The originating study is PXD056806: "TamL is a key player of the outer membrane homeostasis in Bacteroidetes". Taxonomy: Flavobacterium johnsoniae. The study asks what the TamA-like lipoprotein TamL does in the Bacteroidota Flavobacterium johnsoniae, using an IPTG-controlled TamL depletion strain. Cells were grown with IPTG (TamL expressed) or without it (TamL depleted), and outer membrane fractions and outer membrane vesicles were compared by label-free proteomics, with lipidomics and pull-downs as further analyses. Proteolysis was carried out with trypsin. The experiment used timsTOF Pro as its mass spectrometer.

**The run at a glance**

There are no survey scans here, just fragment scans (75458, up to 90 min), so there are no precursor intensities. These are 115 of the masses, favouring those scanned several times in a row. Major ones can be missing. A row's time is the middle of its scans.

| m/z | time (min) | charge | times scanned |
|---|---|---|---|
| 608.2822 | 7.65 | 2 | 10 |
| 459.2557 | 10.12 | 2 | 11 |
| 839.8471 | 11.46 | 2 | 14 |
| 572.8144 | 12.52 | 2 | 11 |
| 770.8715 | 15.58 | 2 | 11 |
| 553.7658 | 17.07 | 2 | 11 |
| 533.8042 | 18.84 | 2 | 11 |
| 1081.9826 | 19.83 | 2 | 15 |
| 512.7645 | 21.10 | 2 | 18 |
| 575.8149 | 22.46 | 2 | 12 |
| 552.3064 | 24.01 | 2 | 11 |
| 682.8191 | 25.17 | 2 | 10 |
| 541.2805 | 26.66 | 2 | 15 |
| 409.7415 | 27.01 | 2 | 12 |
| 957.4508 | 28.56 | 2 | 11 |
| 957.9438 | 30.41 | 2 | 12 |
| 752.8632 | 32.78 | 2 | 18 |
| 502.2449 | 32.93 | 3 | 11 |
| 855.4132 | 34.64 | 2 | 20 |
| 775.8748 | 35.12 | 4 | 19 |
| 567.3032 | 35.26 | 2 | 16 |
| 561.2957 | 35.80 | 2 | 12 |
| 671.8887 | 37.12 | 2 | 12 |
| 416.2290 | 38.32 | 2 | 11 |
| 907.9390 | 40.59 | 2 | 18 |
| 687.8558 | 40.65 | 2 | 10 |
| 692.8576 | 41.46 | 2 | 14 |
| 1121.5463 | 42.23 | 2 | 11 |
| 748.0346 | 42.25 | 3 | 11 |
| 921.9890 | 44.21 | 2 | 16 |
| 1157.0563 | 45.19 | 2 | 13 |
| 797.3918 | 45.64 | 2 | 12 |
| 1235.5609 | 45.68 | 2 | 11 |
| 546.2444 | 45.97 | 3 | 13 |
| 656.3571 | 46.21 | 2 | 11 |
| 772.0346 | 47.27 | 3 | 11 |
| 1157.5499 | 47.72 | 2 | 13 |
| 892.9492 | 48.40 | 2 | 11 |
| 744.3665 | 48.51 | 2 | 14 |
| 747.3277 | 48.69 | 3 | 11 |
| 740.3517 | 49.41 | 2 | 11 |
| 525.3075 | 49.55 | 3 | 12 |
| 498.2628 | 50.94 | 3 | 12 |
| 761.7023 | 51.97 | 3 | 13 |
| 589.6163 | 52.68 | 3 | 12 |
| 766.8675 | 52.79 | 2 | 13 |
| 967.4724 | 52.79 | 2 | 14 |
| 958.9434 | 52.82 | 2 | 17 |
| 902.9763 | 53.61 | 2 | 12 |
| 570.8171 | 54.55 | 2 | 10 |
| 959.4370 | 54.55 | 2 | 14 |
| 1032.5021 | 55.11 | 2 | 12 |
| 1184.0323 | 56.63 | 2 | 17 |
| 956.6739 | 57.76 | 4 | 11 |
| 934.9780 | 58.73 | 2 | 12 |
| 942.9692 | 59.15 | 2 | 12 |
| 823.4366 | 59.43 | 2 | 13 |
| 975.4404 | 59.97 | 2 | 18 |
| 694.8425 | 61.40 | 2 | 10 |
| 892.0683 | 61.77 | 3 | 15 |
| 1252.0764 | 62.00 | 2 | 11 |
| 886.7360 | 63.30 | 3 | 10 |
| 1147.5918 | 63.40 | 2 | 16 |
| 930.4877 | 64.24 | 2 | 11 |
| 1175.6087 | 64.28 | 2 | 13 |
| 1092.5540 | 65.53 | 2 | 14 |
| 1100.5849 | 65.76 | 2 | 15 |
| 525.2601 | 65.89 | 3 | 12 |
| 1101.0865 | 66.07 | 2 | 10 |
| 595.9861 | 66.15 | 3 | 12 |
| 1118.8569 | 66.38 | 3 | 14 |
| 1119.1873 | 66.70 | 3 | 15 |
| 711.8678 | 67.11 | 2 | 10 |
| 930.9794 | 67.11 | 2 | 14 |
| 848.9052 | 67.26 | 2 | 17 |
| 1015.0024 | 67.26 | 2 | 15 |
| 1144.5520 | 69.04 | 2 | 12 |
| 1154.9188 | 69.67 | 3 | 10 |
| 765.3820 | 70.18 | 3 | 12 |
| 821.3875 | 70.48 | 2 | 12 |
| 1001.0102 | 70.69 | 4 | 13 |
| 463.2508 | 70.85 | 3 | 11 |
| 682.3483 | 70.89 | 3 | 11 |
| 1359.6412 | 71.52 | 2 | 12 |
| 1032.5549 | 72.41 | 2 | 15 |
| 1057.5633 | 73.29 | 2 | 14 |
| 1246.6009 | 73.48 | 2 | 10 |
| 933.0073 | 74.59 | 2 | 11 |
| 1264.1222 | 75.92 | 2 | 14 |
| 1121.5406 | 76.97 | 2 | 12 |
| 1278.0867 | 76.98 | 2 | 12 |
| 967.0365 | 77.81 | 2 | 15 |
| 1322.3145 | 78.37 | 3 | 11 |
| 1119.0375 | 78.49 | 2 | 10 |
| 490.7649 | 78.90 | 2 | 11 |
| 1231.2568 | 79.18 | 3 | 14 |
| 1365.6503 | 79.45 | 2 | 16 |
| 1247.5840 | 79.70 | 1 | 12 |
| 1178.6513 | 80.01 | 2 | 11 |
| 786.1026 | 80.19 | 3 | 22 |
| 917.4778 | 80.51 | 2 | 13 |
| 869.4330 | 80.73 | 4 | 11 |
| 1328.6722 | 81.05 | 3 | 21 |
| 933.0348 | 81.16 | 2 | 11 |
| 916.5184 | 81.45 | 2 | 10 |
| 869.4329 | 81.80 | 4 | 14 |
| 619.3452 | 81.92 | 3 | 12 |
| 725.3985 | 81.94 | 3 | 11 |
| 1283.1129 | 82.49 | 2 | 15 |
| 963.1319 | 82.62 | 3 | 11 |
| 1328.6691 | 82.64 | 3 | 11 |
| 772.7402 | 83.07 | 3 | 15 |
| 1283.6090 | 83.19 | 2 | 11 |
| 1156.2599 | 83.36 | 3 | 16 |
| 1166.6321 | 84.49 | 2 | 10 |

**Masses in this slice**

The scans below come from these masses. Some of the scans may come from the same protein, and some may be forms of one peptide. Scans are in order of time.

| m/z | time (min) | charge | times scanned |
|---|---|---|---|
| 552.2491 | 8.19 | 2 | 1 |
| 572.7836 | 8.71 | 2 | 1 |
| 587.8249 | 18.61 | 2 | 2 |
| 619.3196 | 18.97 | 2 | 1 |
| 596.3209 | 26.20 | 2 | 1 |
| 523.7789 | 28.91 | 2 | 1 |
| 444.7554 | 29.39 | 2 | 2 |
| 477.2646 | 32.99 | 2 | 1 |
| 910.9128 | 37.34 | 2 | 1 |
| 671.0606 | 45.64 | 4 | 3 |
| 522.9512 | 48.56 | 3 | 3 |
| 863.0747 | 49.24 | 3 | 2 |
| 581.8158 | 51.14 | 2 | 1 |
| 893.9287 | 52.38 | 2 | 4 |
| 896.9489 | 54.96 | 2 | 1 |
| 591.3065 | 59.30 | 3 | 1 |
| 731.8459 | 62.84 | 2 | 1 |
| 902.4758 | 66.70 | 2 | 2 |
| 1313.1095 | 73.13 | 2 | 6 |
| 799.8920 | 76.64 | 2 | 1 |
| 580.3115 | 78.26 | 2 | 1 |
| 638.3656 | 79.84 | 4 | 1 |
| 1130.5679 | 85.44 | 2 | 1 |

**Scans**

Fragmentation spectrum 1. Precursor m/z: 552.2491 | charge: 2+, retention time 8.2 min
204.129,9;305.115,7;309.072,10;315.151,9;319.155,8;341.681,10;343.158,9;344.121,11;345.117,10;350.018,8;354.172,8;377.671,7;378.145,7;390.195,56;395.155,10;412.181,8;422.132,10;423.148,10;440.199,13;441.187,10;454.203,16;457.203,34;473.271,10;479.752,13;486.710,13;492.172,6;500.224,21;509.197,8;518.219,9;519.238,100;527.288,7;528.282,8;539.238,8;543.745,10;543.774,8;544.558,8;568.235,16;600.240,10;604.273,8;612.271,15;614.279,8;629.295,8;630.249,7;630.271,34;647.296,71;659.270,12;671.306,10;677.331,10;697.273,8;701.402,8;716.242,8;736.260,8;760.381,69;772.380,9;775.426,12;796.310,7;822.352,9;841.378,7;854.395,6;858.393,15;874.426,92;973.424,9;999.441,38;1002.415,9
Peak annotations: [(319.155, "y3"), (390.195, "y4"), (519.238, "y5"), (647.296, "y6"), (760.381, "y7"), (874.426, "y8"), (344.121, "b3"), (457.203, "b4"), (629.295, "y6-H2O"), (630.271, "y6-NH3"), (315.151, "y6-H2O++"), (486.710, "y9-NH3++"), (568.235, "b5-NH3"), (697.273, "b6-NH3"), (543.745, "precursor-NH3++"), (343.158, "internal DNL")]
Assignment: NDNLQEADGK
Conf.: very high
Not ruled out: none
Protein: Chromosome segregation protein (Fjoh_2587, A5FGQ3)

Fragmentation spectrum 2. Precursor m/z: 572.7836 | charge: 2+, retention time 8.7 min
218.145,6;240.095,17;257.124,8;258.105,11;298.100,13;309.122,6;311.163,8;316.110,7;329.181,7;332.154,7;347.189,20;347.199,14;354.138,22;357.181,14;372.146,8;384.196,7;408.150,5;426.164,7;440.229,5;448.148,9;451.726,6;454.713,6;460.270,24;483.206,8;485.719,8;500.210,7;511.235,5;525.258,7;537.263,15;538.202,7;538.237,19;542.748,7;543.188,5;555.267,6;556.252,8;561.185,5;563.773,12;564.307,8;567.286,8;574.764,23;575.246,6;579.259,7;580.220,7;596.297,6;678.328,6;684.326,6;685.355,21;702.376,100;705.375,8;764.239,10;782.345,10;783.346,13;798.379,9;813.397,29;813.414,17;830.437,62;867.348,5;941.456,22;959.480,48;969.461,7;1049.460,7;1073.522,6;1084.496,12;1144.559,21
Peak annotations: [(347.189, "y3"), (460.270, "y4"), (702.376, "y6"), (830.437, "y7"), (959.480, "y8"), (1073.522, "y9"), (537.263, "y9++"), (798.379, "b7"), (329.181, "y3-H2O"), (685.355, "y6-NH3"), (813.414, "y7-NH3"), (941.456, "y8-H2O"), (298.100, "b3-NH3"), (426.164, "b4-NH3"), (563.773, "precursor-H2O++"), (1144.559, "precursor"), (257.124, "internal QQ"), (500.210, "internal NEQQ")]
Assignment: ANEQQNLEAK
Conf.: very high
Not ruled out: none
Protein: Chromosome segregation protein (Fjoh_2587, A5FGQ3)

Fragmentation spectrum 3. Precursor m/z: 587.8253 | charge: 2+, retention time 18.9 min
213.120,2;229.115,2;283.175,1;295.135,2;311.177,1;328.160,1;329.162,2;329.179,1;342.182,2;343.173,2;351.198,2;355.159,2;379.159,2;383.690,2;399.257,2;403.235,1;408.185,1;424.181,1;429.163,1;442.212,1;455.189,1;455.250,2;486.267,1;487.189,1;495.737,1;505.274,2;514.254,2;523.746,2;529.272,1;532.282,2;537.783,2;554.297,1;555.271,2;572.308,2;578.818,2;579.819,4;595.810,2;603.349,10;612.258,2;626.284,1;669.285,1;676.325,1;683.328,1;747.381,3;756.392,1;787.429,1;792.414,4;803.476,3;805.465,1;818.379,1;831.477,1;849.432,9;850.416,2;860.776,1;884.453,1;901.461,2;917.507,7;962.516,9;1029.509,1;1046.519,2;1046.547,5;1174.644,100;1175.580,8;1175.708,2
Peak annotations: [(403.235, "y3"), (603.349, "y5"), (803.476, "y7"), (917.507, "y8"), (1046.547, "y9"), (572.308, "b5"), (901.461, "b8"), (486.267, "y4-H2O"), (1029.509, "y9-NH3"), (355.159, "b3-NH3"), (554.297, "b5-H2O"), (555.271, "b5-NH3"), (884.453, "b8-NH3"), (578.818, "precursor-H2O++"), (1174.644, "precursor")]
Assignment: KENSIVTEVR
Conf.: very high
Not ruled out: none
Protein: Chromosome segregation protein (Fjoh_2587, A5FGQ3)

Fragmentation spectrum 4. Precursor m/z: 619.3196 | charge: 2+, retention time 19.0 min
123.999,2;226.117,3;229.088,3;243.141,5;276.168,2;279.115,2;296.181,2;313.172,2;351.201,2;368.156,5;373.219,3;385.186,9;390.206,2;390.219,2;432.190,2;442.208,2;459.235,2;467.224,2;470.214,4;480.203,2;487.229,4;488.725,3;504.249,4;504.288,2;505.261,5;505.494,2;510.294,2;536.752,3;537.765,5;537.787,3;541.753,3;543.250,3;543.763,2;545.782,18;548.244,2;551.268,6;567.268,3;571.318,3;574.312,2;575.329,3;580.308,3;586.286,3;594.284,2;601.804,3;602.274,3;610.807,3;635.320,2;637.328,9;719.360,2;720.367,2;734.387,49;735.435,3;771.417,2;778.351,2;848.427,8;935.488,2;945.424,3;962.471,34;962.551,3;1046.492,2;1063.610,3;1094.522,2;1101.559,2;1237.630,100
Peak annotations: [(467.224, "y3"), (580.308, "y4"), (637.328, "y5"), (734.387, "y6"), (848.427, "y7"), (962.471, "y8"), (545.782, "y9++"), (276.168, "b2"), (390.219, "b3"), (504.249, "b4"), (771.417, "b7"), (945.424, "y8-NH3"), (487.229, "b4-NH3"), (459.235, "b8-NH3++"), (1046.492, "b9-NH3"), (610.807, "precursor-NH3++"), (1237.630, "precursor")]
Assignment: FKNNPGLYER
Conf.: very high
Not ruled out: none
Protein: Surface antigen (SAMN05444388_101477, A0A1M5GMC7)

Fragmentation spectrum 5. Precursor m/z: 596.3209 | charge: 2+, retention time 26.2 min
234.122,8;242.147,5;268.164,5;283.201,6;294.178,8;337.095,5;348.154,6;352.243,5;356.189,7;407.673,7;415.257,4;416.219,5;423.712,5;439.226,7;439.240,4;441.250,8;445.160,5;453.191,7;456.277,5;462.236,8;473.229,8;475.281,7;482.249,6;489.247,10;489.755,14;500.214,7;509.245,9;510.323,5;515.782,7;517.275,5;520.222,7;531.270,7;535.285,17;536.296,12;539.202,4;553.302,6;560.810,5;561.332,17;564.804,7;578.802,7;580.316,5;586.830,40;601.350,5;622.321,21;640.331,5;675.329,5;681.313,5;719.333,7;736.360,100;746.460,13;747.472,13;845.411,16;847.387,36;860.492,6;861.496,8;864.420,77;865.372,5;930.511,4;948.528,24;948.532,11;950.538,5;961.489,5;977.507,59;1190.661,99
Peak annotations: [(535.285, "y4"), (622.321, "y5"), (736.360, "y6"), (864.420, "y7"), (977.507, "y8"), (489.247, "y8++"), (456.277, "b4"), (517.275, "y4-H2O"), (719.333, "y6-NH3"), (847.387, "y7-NH3"), (423.712, "y7-H2O++"), (553.302, "b5-NH3"), (640.331, "b6-NH3"), (242.147, "internal IQ"), (356.189, "internal IQN")]
Assignment: TLIQNSPQYK
Conf.: very high
Not ruled out: none
Protein: Zn-dependent hydrolase of the beta-lactamase fold-like protein (Fjoh_4699, A5FAR2)

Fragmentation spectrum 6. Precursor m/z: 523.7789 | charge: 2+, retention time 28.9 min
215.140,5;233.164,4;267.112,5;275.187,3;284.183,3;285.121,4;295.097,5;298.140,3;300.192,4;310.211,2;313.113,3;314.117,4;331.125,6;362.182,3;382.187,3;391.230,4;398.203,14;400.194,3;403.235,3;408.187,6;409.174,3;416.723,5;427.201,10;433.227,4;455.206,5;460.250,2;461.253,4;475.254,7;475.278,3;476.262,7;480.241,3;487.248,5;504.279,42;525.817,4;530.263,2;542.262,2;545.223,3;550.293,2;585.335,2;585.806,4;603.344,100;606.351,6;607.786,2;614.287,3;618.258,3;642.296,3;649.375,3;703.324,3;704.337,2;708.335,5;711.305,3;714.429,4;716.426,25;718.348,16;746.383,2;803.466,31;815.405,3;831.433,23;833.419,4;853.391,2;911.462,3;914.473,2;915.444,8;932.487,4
Compared with scan 3, this peptide measures about 128.09 Da lighter. The peaks in common include that scan's y3, y5 and y7.
Peak annotations: [(403.235, "y3"), (504.279, "y4"), (603.344, "y5"), (716.426, "y6"), (803.466, "y7"), (331.125, "b3"), (487.248, "y4-NH3"), (585.335, "y5-H2O"), (313.113, "b3-H2O"), (300.192, "internal SIV")]
Assignment: ENSIVTEVR
Conf.: very high
Not ruled out: none
Protein: Chromosome segregation protein (Fjoh_2587, A5FGQ3)

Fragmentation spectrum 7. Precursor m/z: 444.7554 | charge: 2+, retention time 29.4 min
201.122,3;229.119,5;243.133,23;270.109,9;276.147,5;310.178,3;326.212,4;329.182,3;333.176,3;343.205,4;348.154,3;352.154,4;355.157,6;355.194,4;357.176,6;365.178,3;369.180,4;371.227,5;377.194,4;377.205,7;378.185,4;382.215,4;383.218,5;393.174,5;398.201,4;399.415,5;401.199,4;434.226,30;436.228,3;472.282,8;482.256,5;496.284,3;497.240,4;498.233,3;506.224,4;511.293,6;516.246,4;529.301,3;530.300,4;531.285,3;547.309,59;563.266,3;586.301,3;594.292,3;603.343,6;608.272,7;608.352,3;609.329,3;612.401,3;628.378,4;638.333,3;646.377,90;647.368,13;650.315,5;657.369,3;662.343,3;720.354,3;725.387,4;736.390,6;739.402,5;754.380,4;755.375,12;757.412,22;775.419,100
Peak annotations: [(377.205, "y3"), (434.226, "y4"), (547.309, "y5"), (646.377, "y6"), (775.419, "y7"), (243.133, "b2"), (529.301, "y5-H2O"), (757.412, "y7-H2O"), (201.122, "internal EV-CO"), (229.119, "internal EV"), (371.227, "internal VLGT")]
Assignment: IEVLGTEK
Conf.: very high
Not ruled out: none
Protein: Chromosome segregation protein (Fjoh_2587, A5FGQ3)

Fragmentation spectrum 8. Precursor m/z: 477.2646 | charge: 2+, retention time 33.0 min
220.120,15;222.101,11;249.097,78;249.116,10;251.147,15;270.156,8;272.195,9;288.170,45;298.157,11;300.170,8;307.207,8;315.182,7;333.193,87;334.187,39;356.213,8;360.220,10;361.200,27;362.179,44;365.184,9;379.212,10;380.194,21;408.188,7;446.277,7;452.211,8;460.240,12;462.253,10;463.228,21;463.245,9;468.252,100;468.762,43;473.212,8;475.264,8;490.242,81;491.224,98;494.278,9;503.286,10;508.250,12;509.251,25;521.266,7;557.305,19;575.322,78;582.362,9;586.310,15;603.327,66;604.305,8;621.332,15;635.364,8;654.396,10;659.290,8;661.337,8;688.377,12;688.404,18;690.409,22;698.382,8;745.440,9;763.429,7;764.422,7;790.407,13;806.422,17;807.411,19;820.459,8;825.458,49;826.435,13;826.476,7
Peak annotations: [(333.193, "y2"), (446.277, "y3"), (575.322, "y4"), (688.404, "y5"), (825.458, "y6"), (379.212, "b3"), (508.250, "b4"), (621.332, "b5"), (807.411, "b6"), (315.182, "y2-H2O"), (557.305, "y4-H2O"), (249.097, "b2-NH3"), (361.200, "b3-H2O"), (362.179, "b3-NH3"), (490.242, "b4-H2O"), (491.224, "b4-NH3"), (603.327, "b5-H2O"), (604.305, "b5-NH3"), (468.252, "precursor-H2O++"), (300.170, "internal IW"), (380.194, "internal HIE")]
Assignment: QHIEIWK
Conf.: very high
Not ruled out: none
Protein: Chromosome segregation protein (Fjoh_2587, A5FGQ3)

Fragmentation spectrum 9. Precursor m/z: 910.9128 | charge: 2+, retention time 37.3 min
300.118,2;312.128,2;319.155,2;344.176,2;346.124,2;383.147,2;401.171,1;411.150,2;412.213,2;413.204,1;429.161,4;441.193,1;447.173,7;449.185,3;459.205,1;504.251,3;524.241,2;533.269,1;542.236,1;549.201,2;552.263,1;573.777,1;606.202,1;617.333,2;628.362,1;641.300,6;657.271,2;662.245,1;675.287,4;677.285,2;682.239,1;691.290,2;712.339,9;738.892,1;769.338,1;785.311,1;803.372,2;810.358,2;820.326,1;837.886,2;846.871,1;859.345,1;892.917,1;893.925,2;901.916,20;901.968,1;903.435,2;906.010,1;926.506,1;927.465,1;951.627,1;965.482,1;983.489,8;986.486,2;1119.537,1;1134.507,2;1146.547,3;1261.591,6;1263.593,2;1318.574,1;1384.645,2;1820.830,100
Peak annotations: -
Assignment: unknown

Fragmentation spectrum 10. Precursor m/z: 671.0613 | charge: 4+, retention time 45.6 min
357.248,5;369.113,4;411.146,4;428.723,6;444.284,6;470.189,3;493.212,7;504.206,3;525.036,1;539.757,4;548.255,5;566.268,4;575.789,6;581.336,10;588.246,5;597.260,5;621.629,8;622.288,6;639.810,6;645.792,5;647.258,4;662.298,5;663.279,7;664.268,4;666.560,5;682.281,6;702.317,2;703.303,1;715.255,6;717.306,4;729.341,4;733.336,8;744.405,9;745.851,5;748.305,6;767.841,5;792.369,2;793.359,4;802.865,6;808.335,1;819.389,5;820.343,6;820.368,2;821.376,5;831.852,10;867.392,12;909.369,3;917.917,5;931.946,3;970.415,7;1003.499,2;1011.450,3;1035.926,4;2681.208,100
Peak annotations: [(357.248, "y3"), (444.284, "y4"), (581.336, "y5"), (744.405, "y6"), (639.810, "y10++"), (802.865, "y13++"), (867.392, "y14++"), (548.255, "b4"), (662.298, "b5"), (733.336, "b6"), (820.368, "b7"), (702.317, "b12++"), (428.723, "y7-NH3++"), (1003.499, "y8-NH3"), (566.268, "y9-H2O++"), (588.246, "b10-NH3++"), (792.369, "a7"), (666.560, "precursor-H2O++++"), (470.189, "internal PNEE")]
Assignment: RDEFNASKEDPNEEFEYHSPLK
Conf.: very high
Not ruled out: none
Protein: Chromosome segregation protein (Fjoh_2587, A5FGQ3)

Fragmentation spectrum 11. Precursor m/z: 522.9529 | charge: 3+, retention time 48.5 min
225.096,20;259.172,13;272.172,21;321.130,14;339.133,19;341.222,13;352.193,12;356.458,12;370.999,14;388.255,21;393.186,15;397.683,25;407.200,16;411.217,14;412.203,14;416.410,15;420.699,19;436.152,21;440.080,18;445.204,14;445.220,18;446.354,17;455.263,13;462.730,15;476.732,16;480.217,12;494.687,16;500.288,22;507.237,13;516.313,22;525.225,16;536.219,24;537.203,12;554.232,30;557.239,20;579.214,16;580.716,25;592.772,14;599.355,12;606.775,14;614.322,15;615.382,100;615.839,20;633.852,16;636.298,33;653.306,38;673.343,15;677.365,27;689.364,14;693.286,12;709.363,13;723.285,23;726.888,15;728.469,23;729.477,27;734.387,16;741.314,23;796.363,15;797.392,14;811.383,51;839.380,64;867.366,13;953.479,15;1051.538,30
Peak annotations: [(388.255, "y3"), (516.313, "y4"), (615.382, "y5"), (728.469, "y6"), (633.852, "y10++"), (677.365, "y11++"), (734.387, "y12++"), (653.306, "b6"), (839.380, "b7"), (476.732, "b8++"), (1051.538, "b9"), (507.237, "b5-H2O"), (811.383, "a7")]
Assignment: VNSHSQWLVQIQK
Conf.: very high
Not ruled out: none
Protein: Chromosome segregation protein (Fjoh_2587, A5FGQ3)

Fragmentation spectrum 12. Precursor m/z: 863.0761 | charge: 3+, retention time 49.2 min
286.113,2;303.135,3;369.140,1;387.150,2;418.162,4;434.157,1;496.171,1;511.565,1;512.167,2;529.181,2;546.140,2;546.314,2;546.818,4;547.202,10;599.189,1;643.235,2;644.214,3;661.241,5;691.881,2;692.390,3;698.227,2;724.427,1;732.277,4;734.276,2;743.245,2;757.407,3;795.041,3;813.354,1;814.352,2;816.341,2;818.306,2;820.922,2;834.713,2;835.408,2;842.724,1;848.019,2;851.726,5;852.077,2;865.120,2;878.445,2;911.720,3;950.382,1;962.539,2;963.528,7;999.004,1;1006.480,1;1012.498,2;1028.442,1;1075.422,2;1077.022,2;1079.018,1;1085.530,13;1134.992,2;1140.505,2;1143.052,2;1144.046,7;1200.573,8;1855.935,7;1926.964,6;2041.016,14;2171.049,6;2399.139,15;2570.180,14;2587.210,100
Peak annotations: [(962.539, "y9"), (820.922, "y14++"), (1855.935, "y16"), (1926.964, "y17"), (2041.016, "y18"), (1085.530, "y19++"), (1143.052, "y20++"), (2399.139, "y21"), (303.135, "b3"), (418.162, "b4"), (547.202, "b5"), (661.241, "b6"), (732.277, "b7"), (1075.422, "b10"), (813.354, "b14++"), (1012.498, "y18-NH3++"), (1077.022, "y19-NH3++"), (529.181, "b5-H2O"), (643.235, "b6-H2O"), (644.214, "b6-NH3"), (2587.210, "precursor")]
Assignment: STNDENATNQMYQKPNGTLLGYK
Conf.: high
Not ruled out: none
Protein: Surface antigen (SAMN05444388_101477, A0A1M5GMC7)

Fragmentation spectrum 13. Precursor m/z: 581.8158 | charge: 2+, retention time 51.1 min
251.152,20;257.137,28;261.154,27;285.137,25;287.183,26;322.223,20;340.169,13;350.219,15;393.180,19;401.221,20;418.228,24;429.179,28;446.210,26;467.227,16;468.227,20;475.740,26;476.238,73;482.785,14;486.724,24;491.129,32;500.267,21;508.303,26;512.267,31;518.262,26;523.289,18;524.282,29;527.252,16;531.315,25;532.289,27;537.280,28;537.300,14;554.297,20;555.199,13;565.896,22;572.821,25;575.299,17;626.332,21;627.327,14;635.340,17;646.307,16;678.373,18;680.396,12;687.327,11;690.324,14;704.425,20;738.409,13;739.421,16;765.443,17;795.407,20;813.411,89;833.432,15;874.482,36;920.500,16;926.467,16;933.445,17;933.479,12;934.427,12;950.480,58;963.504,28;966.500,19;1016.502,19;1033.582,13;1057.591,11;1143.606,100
Peak annotations: [(261.154, "y2"), (537.300, "y4"), (813.411, "y6"), (950.480, "y7"), (475.740, "y7++"), (532.289, "y8++"), (350.219, "b3"), (626.332, "b5"), (739.421, "b6"), (1016.502, "b8"), (795.407, "y6-H2O"), (933.445, "y7-NH3"), (467.227, "y7-NH3++"), (322.223, "a3"), (572.821, "precursor-H2O++")]
Assignment: VLHFELYNK
Conf.: very high
Not ruled out: none
Protein: Transcriptional regulator, TetR family (SAMN05444388_102475, A0A1M5JD15)

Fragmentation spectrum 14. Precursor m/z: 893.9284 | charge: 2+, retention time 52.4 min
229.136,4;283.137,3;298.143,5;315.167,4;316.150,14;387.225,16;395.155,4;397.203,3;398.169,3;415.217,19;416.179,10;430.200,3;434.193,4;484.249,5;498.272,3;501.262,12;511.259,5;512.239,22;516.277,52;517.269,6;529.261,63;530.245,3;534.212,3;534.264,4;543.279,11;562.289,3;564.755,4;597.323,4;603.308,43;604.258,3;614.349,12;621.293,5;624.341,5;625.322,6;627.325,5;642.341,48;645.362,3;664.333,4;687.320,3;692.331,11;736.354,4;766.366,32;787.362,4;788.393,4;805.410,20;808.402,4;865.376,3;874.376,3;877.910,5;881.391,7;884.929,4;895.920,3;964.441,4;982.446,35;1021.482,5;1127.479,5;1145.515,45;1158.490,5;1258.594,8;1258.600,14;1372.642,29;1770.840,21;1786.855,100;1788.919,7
Peak annotations: [(516.277, "y5"), (603.308, "y6"), (766.366, "y7"), (881.391, "y8"), (982.446, "y9"), (1145.515, "y10"), (1258.594, "y11"), (1372.642, "y12"), (736.354, "y13++"), (316.150, "b3"), (415.217, "b4"), (529.261, "b5"), (642.341, "b6"), (805.410, "b7"), (1021.482, "b9"), (498.272, "y5-H2O"), (964.441, "y9-H2O"), (621.293, "y11-NH3++"), (298.143, "b3-H2O"), (397.203, "b4-H2O"), (512.239, "b5-NH3"), (624.341, "b6-H2O"), (625.322, "b6-NH3"), (387.225, "a4"), (614.349, "a6"), (884.929, "precursor-H2O++"), (1786.855, "precursor"), (283.137, "internal PAN"), (416.179, "internal SDVN")]
Assignment: ISDVNIYTDYSPANSK
Conf.: very high
Not ruled out: none
Protein: Surface antigen (SAMN05444388_101477, A0A1M5GMC7)

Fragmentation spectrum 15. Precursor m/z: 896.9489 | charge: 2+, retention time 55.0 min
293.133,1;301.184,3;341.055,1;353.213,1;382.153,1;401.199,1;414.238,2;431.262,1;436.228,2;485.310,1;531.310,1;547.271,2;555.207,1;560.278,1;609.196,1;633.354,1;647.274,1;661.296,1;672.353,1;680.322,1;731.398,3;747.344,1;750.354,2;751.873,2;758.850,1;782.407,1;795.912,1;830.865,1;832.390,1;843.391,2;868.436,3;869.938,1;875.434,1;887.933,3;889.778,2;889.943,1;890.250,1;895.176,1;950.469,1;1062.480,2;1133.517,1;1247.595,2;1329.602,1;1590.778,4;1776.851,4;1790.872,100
Peak annotations: [(1062.480, "y8"), (1133.517, "y9"), (1590.778, "y13"), (547.271, "b5"), (731.398, "b7"), (750.354, "b13++"), (414.238, "b4-H2O"), (887.933, "precursor-H2O++")]
Assignment: TTKTDLADNTFYQFK
Conf.: high
Not ruled out: none
Protein: Surface antigen (SAMN05444388_101477, A0A1M5GMC7)

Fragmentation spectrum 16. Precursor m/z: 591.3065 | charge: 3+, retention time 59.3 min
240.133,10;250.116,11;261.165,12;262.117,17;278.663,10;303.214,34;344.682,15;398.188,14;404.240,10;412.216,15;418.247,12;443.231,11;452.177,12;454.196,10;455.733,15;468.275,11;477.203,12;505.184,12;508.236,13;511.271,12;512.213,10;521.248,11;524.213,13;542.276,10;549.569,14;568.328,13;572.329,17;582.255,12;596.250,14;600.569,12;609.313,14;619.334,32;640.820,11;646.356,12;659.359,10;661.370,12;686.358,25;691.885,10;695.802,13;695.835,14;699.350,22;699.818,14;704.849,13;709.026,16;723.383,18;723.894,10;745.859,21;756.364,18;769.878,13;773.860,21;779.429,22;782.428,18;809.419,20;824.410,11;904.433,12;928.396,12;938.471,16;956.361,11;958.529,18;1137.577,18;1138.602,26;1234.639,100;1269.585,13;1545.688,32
Peak annotations: [(303.214, "y2"), (418.247, "y3"), (646.356, "y5"), (809.419, "y6"), (1137.577, "y9"), (1234.639, "y10"), (699.350, "y11++"), (756.364, "y12++"), (261.165, "b2"), (609.313, "y10-NH3++"), (521.248, "b4-NH3")]
Assignment: IFNYPSIQYEVDKR
Conf.: very high
Not ruled out: none
Protein: Surface antigen (SAMN05444388_101477, A0A1M5GMC7)

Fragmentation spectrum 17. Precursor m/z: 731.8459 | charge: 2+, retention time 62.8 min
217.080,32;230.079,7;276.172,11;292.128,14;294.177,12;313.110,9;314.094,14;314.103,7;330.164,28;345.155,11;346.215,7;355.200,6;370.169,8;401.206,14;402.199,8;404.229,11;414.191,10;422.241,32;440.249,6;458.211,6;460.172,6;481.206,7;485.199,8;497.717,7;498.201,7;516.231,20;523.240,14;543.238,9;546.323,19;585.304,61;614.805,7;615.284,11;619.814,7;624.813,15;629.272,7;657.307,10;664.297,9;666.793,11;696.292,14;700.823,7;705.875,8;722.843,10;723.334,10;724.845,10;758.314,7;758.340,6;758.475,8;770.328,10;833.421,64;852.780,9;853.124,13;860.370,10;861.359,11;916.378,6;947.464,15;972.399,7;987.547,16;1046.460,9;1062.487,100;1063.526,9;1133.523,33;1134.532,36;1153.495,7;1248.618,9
Peak annotations: [(294.177, "y2"), (422.241, "y3"), (585.304, "y4"), (833.421, "y6"), (947.464, "y7"), (1062.487, "y8"), (1133.523, "y9"), (217.080, "b2"), (330.164, "b3"), (401.206, "b4"), (516.231, "b5"), (276.172, "y2-H2O"), (404.229, "y3-H2O"), (523.240, "y8-NH3++"), (614.805, "y10-H2O++"), (615.284, "y10-NH3++"), (860.370, "b8-H2O"), (861.359, "b8-NH3"), (722.843, "precursor-H2O++"), (723.334, "precursor-NH3++"), (230.079, "internal DN"), (292.128, "internal YQ"), (1134.532, "y9 isotope")]
Assignment: TDLADNTFYQFK
Conf.: very high
Not ruled out: none
Protein: Surface antigen (SAMN05444388_101477, A0A1M5GMC7)

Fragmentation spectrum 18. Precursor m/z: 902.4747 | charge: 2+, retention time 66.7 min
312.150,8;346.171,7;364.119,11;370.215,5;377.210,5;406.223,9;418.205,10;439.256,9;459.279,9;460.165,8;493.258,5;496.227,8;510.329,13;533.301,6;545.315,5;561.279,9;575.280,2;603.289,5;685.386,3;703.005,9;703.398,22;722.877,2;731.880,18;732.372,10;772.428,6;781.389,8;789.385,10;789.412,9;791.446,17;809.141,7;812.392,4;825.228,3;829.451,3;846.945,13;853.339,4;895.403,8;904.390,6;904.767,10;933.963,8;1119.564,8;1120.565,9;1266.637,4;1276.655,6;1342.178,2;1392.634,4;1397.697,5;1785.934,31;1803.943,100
Peak annotations: [(406.223, "y4"), (493.258, "y5"), (703.398, "y7"), (1119.564, "y12"), (1266.637, "y13"), (731.880, "y15++"), (789.385, "y16++"), (439.256, "b4"), (685.386, "b6"), (772.428, "b7"), (829.451, "b8"), (722.877, "y15-H2O++"), (1803.943, "precursor"), (1120.565, "y12 isotope")]
Assignment: LIDPVFSGNASPISGTTK
Conf.: very high
Not ruled out: none
Protein: Zn-dependent hydrolase of the beta-lactamase fold-like protein (Fjoh_4699, A5FAR2)

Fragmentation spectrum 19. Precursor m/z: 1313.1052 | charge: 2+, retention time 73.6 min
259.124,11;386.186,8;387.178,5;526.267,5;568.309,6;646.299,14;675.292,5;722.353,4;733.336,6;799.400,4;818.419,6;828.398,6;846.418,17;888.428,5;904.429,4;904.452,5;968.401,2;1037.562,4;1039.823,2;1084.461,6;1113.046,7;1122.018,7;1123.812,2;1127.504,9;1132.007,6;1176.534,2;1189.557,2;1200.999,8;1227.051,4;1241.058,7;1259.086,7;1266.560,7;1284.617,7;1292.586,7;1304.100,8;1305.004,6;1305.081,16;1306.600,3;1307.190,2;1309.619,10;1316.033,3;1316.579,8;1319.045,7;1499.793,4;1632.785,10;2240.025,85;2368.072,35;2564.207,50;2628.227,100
Peak annotations: [(968.401, "y8"), (1266.560, "y11"), (2240.025, "y21"), (2368.072, "y22"), (386.186, "b3"), (646.299, "b5"), (733.336, "b6"), (846.418, "b7"), (828.398, "b7-H2O"), (1127.504, "b11-NH3"), (818.419, "a7"), (1304.100, "precursor-H2O++")]
Assignment: AWQPYSLGPGSTNALNDFNEANMK
Conf.: high
Not ruled out: none
Protein: Surface antigen (SAMN05444388_101477, A0A1M5GMC7)

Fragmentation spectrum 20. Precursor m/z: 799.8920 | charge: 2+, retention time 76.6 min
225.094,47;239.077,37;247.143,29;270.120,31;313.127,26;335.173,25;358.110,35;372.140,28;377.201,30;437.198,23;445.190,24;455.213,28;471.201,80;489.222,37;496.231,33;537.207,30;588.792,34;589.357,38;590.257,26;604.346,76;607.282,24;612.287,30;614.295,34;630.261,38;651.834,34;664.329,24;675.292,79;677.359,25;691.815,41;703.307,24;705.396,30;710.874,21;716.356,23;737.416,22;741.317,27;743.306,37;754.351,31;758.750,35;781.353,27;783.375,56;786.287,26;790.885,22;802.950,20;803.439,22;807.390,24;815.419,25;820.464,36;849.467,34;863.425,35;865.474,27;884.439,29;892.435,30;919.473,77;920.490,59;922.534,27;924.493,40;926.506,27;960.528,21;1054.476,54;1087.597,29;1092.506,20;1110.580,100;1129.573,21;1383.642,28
Peak annotations: [(377.201, "y3"), (589.357, "y5"), (924.493, "y8"), (1110.580, "y9"), (489.222, "b4"), (675.292, "b5"), (710.874, "y12-H2O++"), (471.201, "b4-H2O"), (790.885, "precursor-H2O++")]
Assignment: C[+57.0215]NTLWTSFVLETK
Conf.: high
Not ruled out: none
Protein: Zn-dependent hydrolase of the beta-lactamase fold-like protein (Fjoh_4699, A5FAR2)

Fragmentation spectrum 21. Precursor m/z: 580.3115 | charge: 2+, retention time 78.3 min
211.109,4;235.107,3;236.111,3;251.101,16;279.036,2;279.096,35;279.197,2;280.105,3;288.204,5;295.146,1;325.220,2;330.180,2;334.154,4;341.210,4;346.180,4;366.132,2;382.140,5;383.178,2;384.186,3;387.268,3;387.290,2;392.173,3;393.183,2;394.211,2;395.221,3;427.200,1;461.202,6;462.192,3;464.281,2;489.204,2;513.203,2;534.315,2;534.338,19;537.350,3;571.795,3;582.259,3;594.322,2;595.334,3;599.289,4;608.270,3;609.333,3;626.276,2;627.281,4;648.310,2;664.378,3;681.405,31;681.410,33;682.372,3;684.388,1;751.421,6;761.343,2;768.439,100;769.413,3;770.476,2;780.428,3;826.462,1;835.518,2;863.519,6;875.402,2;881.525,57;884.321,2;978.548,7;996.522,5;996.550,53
Peak annotations: [(288.204, "y2"), (387.268, "y3"), (534.338, "y4"), (681.410, "y5"), (341.210, "y5++"), (768.439, "y6"), (881.525, "y7"), (996.550, "y8"), (279.096, "b2"), (626.276, "b5"), (664.378, "y5-NH3"), (751.421, "y6-NH3"), (863.519, "y7-H2O"), (978.548, "y8-H2O"), (461.202, "b4-H2O"), (608.270, "b5-H2O"), (251.101, "a2"), (571.795, "precursor-NH3++"), (235.107, "internal SF"), (295.146, "internal FF"), (394.211, "internal FFV")]
Assignment: YDLSFFVIR
Conf.: very high
Not ruled out: none
Protein: Surface antigen (SAMN05444388_101477, A0A1M5GMC7)

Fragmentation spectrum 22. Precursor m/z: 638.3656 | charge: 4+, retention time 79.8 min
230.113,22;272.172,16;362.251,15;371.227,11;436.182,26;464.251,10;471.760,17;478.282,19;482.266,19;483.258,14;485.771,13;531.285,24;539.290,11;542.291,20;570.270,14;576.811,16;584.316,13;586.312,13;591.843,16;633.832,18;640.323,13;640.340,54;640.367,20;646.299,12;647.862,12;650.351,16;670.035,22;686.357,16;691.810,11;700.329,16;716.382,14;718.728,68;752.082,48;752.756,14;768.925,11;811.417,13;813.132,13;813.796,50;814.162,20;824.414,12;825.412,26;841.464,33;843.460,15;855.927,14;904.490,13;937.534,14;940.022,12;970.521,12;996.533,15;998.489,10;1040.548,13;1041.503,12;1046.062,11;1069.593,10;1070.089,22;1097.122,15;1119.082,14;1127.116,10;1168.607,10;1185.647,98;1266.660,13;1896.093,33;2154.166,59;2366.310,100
Peak annotations: [(1185.647, "y10"), (650.351, "y11++"), (1896.093, "y16"), (2154.166, "y18"), (718.728, "y18+++"), (1127.116, "y19++"), (2366.310, "y20"), (813.132, "y21+++"), (471.760, "y8-H2O++"), (1168.607, "y10-NH3"), (584.316, "y10-H2O++"), (940.022, "y16-NH3++"), (371.227, "internal ELK")]
Assignment: LAIVEELKELINPQENIKDTLK
Conf.: high
Not ruled out: none
Protein: Chromosome segregation protein (Fjoh_2587, A5FGQ3)

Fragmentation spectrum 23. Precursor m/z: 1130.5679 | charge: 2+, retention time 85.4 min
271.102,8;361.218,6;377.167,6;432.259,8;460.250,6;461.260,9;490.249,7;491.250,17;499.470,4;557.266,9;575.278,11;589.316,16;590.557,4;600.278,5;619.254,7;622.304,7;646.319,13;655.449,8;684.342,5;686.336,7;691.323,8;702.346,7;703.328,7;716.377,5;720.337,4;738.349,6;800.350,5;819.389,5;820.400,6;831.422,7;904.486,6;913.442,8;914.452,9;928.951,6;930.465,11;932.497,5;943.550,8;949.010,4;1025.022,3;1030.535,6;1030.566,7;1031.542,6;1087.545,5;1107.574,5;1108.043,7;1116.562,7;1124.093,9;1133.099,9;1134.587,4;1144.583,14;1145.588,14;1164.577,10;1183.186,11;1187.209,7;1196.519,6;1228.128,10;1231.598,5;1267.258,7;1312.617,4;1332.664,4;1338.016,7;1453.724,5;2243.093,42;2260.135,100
Peak annotations: [(377.167, "y3"), (490.249, "y4"), (589.316, "y5"), (1030.535, "y9"), (1144.583, "y10"), (460.250, "b5"), (575.278, "b6"), (646.319, "b7"), (703.328, "b8"), (930.465, "b10"), (1116.562, "b11"), (686.336, "y6-NH3"), (914.452, "y8-NH3"), (557.266, "b6-H2O"), (800.350, "b9-NH3"), (913.442, "b10-NH3"), (1312.617, "b13-NH3"), (432.259, "a5"), (1031.542, "y9 isotope"), (1145.588, "y10 isotope")]
Assignment: GALFADAGNIWNVLDNVIDDK
Conf.: very high
Not ruled out: none
Protein: Surface antigen (SAMN05444388_101477, A0A1M5GMC7)

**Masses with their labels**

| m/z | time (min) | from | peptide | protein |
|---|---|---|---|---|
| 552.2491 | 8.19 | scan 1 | NDNLQEADGK | Chromosome segregation protein (A5FGQ3) |
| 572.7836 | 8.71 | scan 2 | ANEQQNLEAK | Chromosome segregation protein (A5FGQ3) |
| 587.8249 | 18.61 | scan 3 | KENSIVTEVR | Chromosome segregation protein (A5FGQ3) |
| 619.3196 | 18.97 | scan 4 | FKNNPGLYER | Surface antigen (A0A1M5GMC7) |
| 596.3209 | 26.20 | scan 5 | TLIQNSPQYK | Zn-dependent hydrolase of the beta-lactamase fold-like protein (A5FAR2) |
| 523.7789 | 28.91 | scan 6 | ENSIVTEVR | Chromosome segregation protein (A5FGQ3) |
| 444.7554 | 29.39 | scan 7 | IEVLGTEK | Chromosome segregation protein (A5FGQ3) |
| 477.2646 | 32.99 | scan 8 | QHIEIWK | Chromosome segregation protein (A5FGQ3) |
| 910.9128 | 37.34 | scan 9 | not assigned | - |
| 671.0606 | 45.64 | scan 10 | RDEFNASKEDPNEEFEYHSPLK | Chromosome segregation protein (A5FGQ3) |
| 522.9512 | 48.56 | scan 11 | VNSHSQWLVQIQK | Chromosome segregation protein (A5FGQ3) |
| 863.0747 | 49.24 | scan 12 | STNDENATNQMYQKPNGTLLGYK | Surface antigen (A0A1M5GMC7) |
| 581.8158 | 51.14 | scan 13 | VLHFELYNK | Transcriptional regulator, TetR family (A0A1M5JD15) |
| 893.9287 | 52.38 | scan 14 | ISDVNIYTDYSPANSK | Surface antigen (A0A1M5GMC7) |
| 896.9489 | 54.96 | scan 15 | TTKTDLADNTFYQFK | Surface antigen (A0A1M5GMC7) |
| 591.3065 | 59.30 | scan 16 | IFNYPSIQYEVDKR | Surface antigen (A0A1M5GMC7) |
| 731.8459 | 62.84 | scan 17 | TDLADNTFYQFK | Surface antigen (A0A1M5GMC7) |
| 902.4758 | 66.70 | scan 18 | LIDPVFSGNASPISGTTK | Zn-dependent hydrolase of the beta-lactamase fold-like protein (A5FAR2) |
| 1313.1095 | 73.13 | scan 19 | AWQPYSLGPGSTNALNDFNEANMK | Surface antigen (A0A1M5GMC7) |
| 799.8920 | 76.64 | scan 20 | C[+57.0215]NTLWTSFVLETK | Zn-dependent hydrolase of the beta-lactamase fold-like protein (A5FAR2) |
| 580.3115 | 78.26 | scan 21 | YDLSFFVIR | Surface antigen (A0A1M5GMC7) |
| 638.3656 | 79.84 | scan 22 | LAIVEELKELINPQENIKDTLK | Chromosome segregation protein (A5FGQ3) |
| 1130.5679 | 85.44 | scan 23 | GALFADAGNIWNVLDNVIDDK | Surface antigen (A0A1M5GMC7) |

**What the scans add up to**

- Scans 1, 2, 3, 6, 7, 8, 10, 11 and 22: 9 peptides of Chromosome segregation protein (Fjoh_2587, A5FGQ3). These scans cover residues 6-15, 134-155, 188-209, 334-343, 350-370, 527-533 and 624-633 of its 659 residues.
- Scans 4, 12, 14, 15, 16, 17, 19, 21 and 23: 9 peptides of Surface antigen (SAMN05444388_101477, A0A1M5GMC7). These scans cover residues 45-67, 88-97, 285-300, 356-369, 620-634, 724-747, 764-784 and 806-814 of its 851 residues.
- Scans 5, 18 and 20: 3 peptides of Zn-dependent hydrolase of the beta-lactamase fold-like protein (Fjoh_4699, A5FAR2). These scans cover residues 34-43, 118-135 and 232-244 of its 367 residues.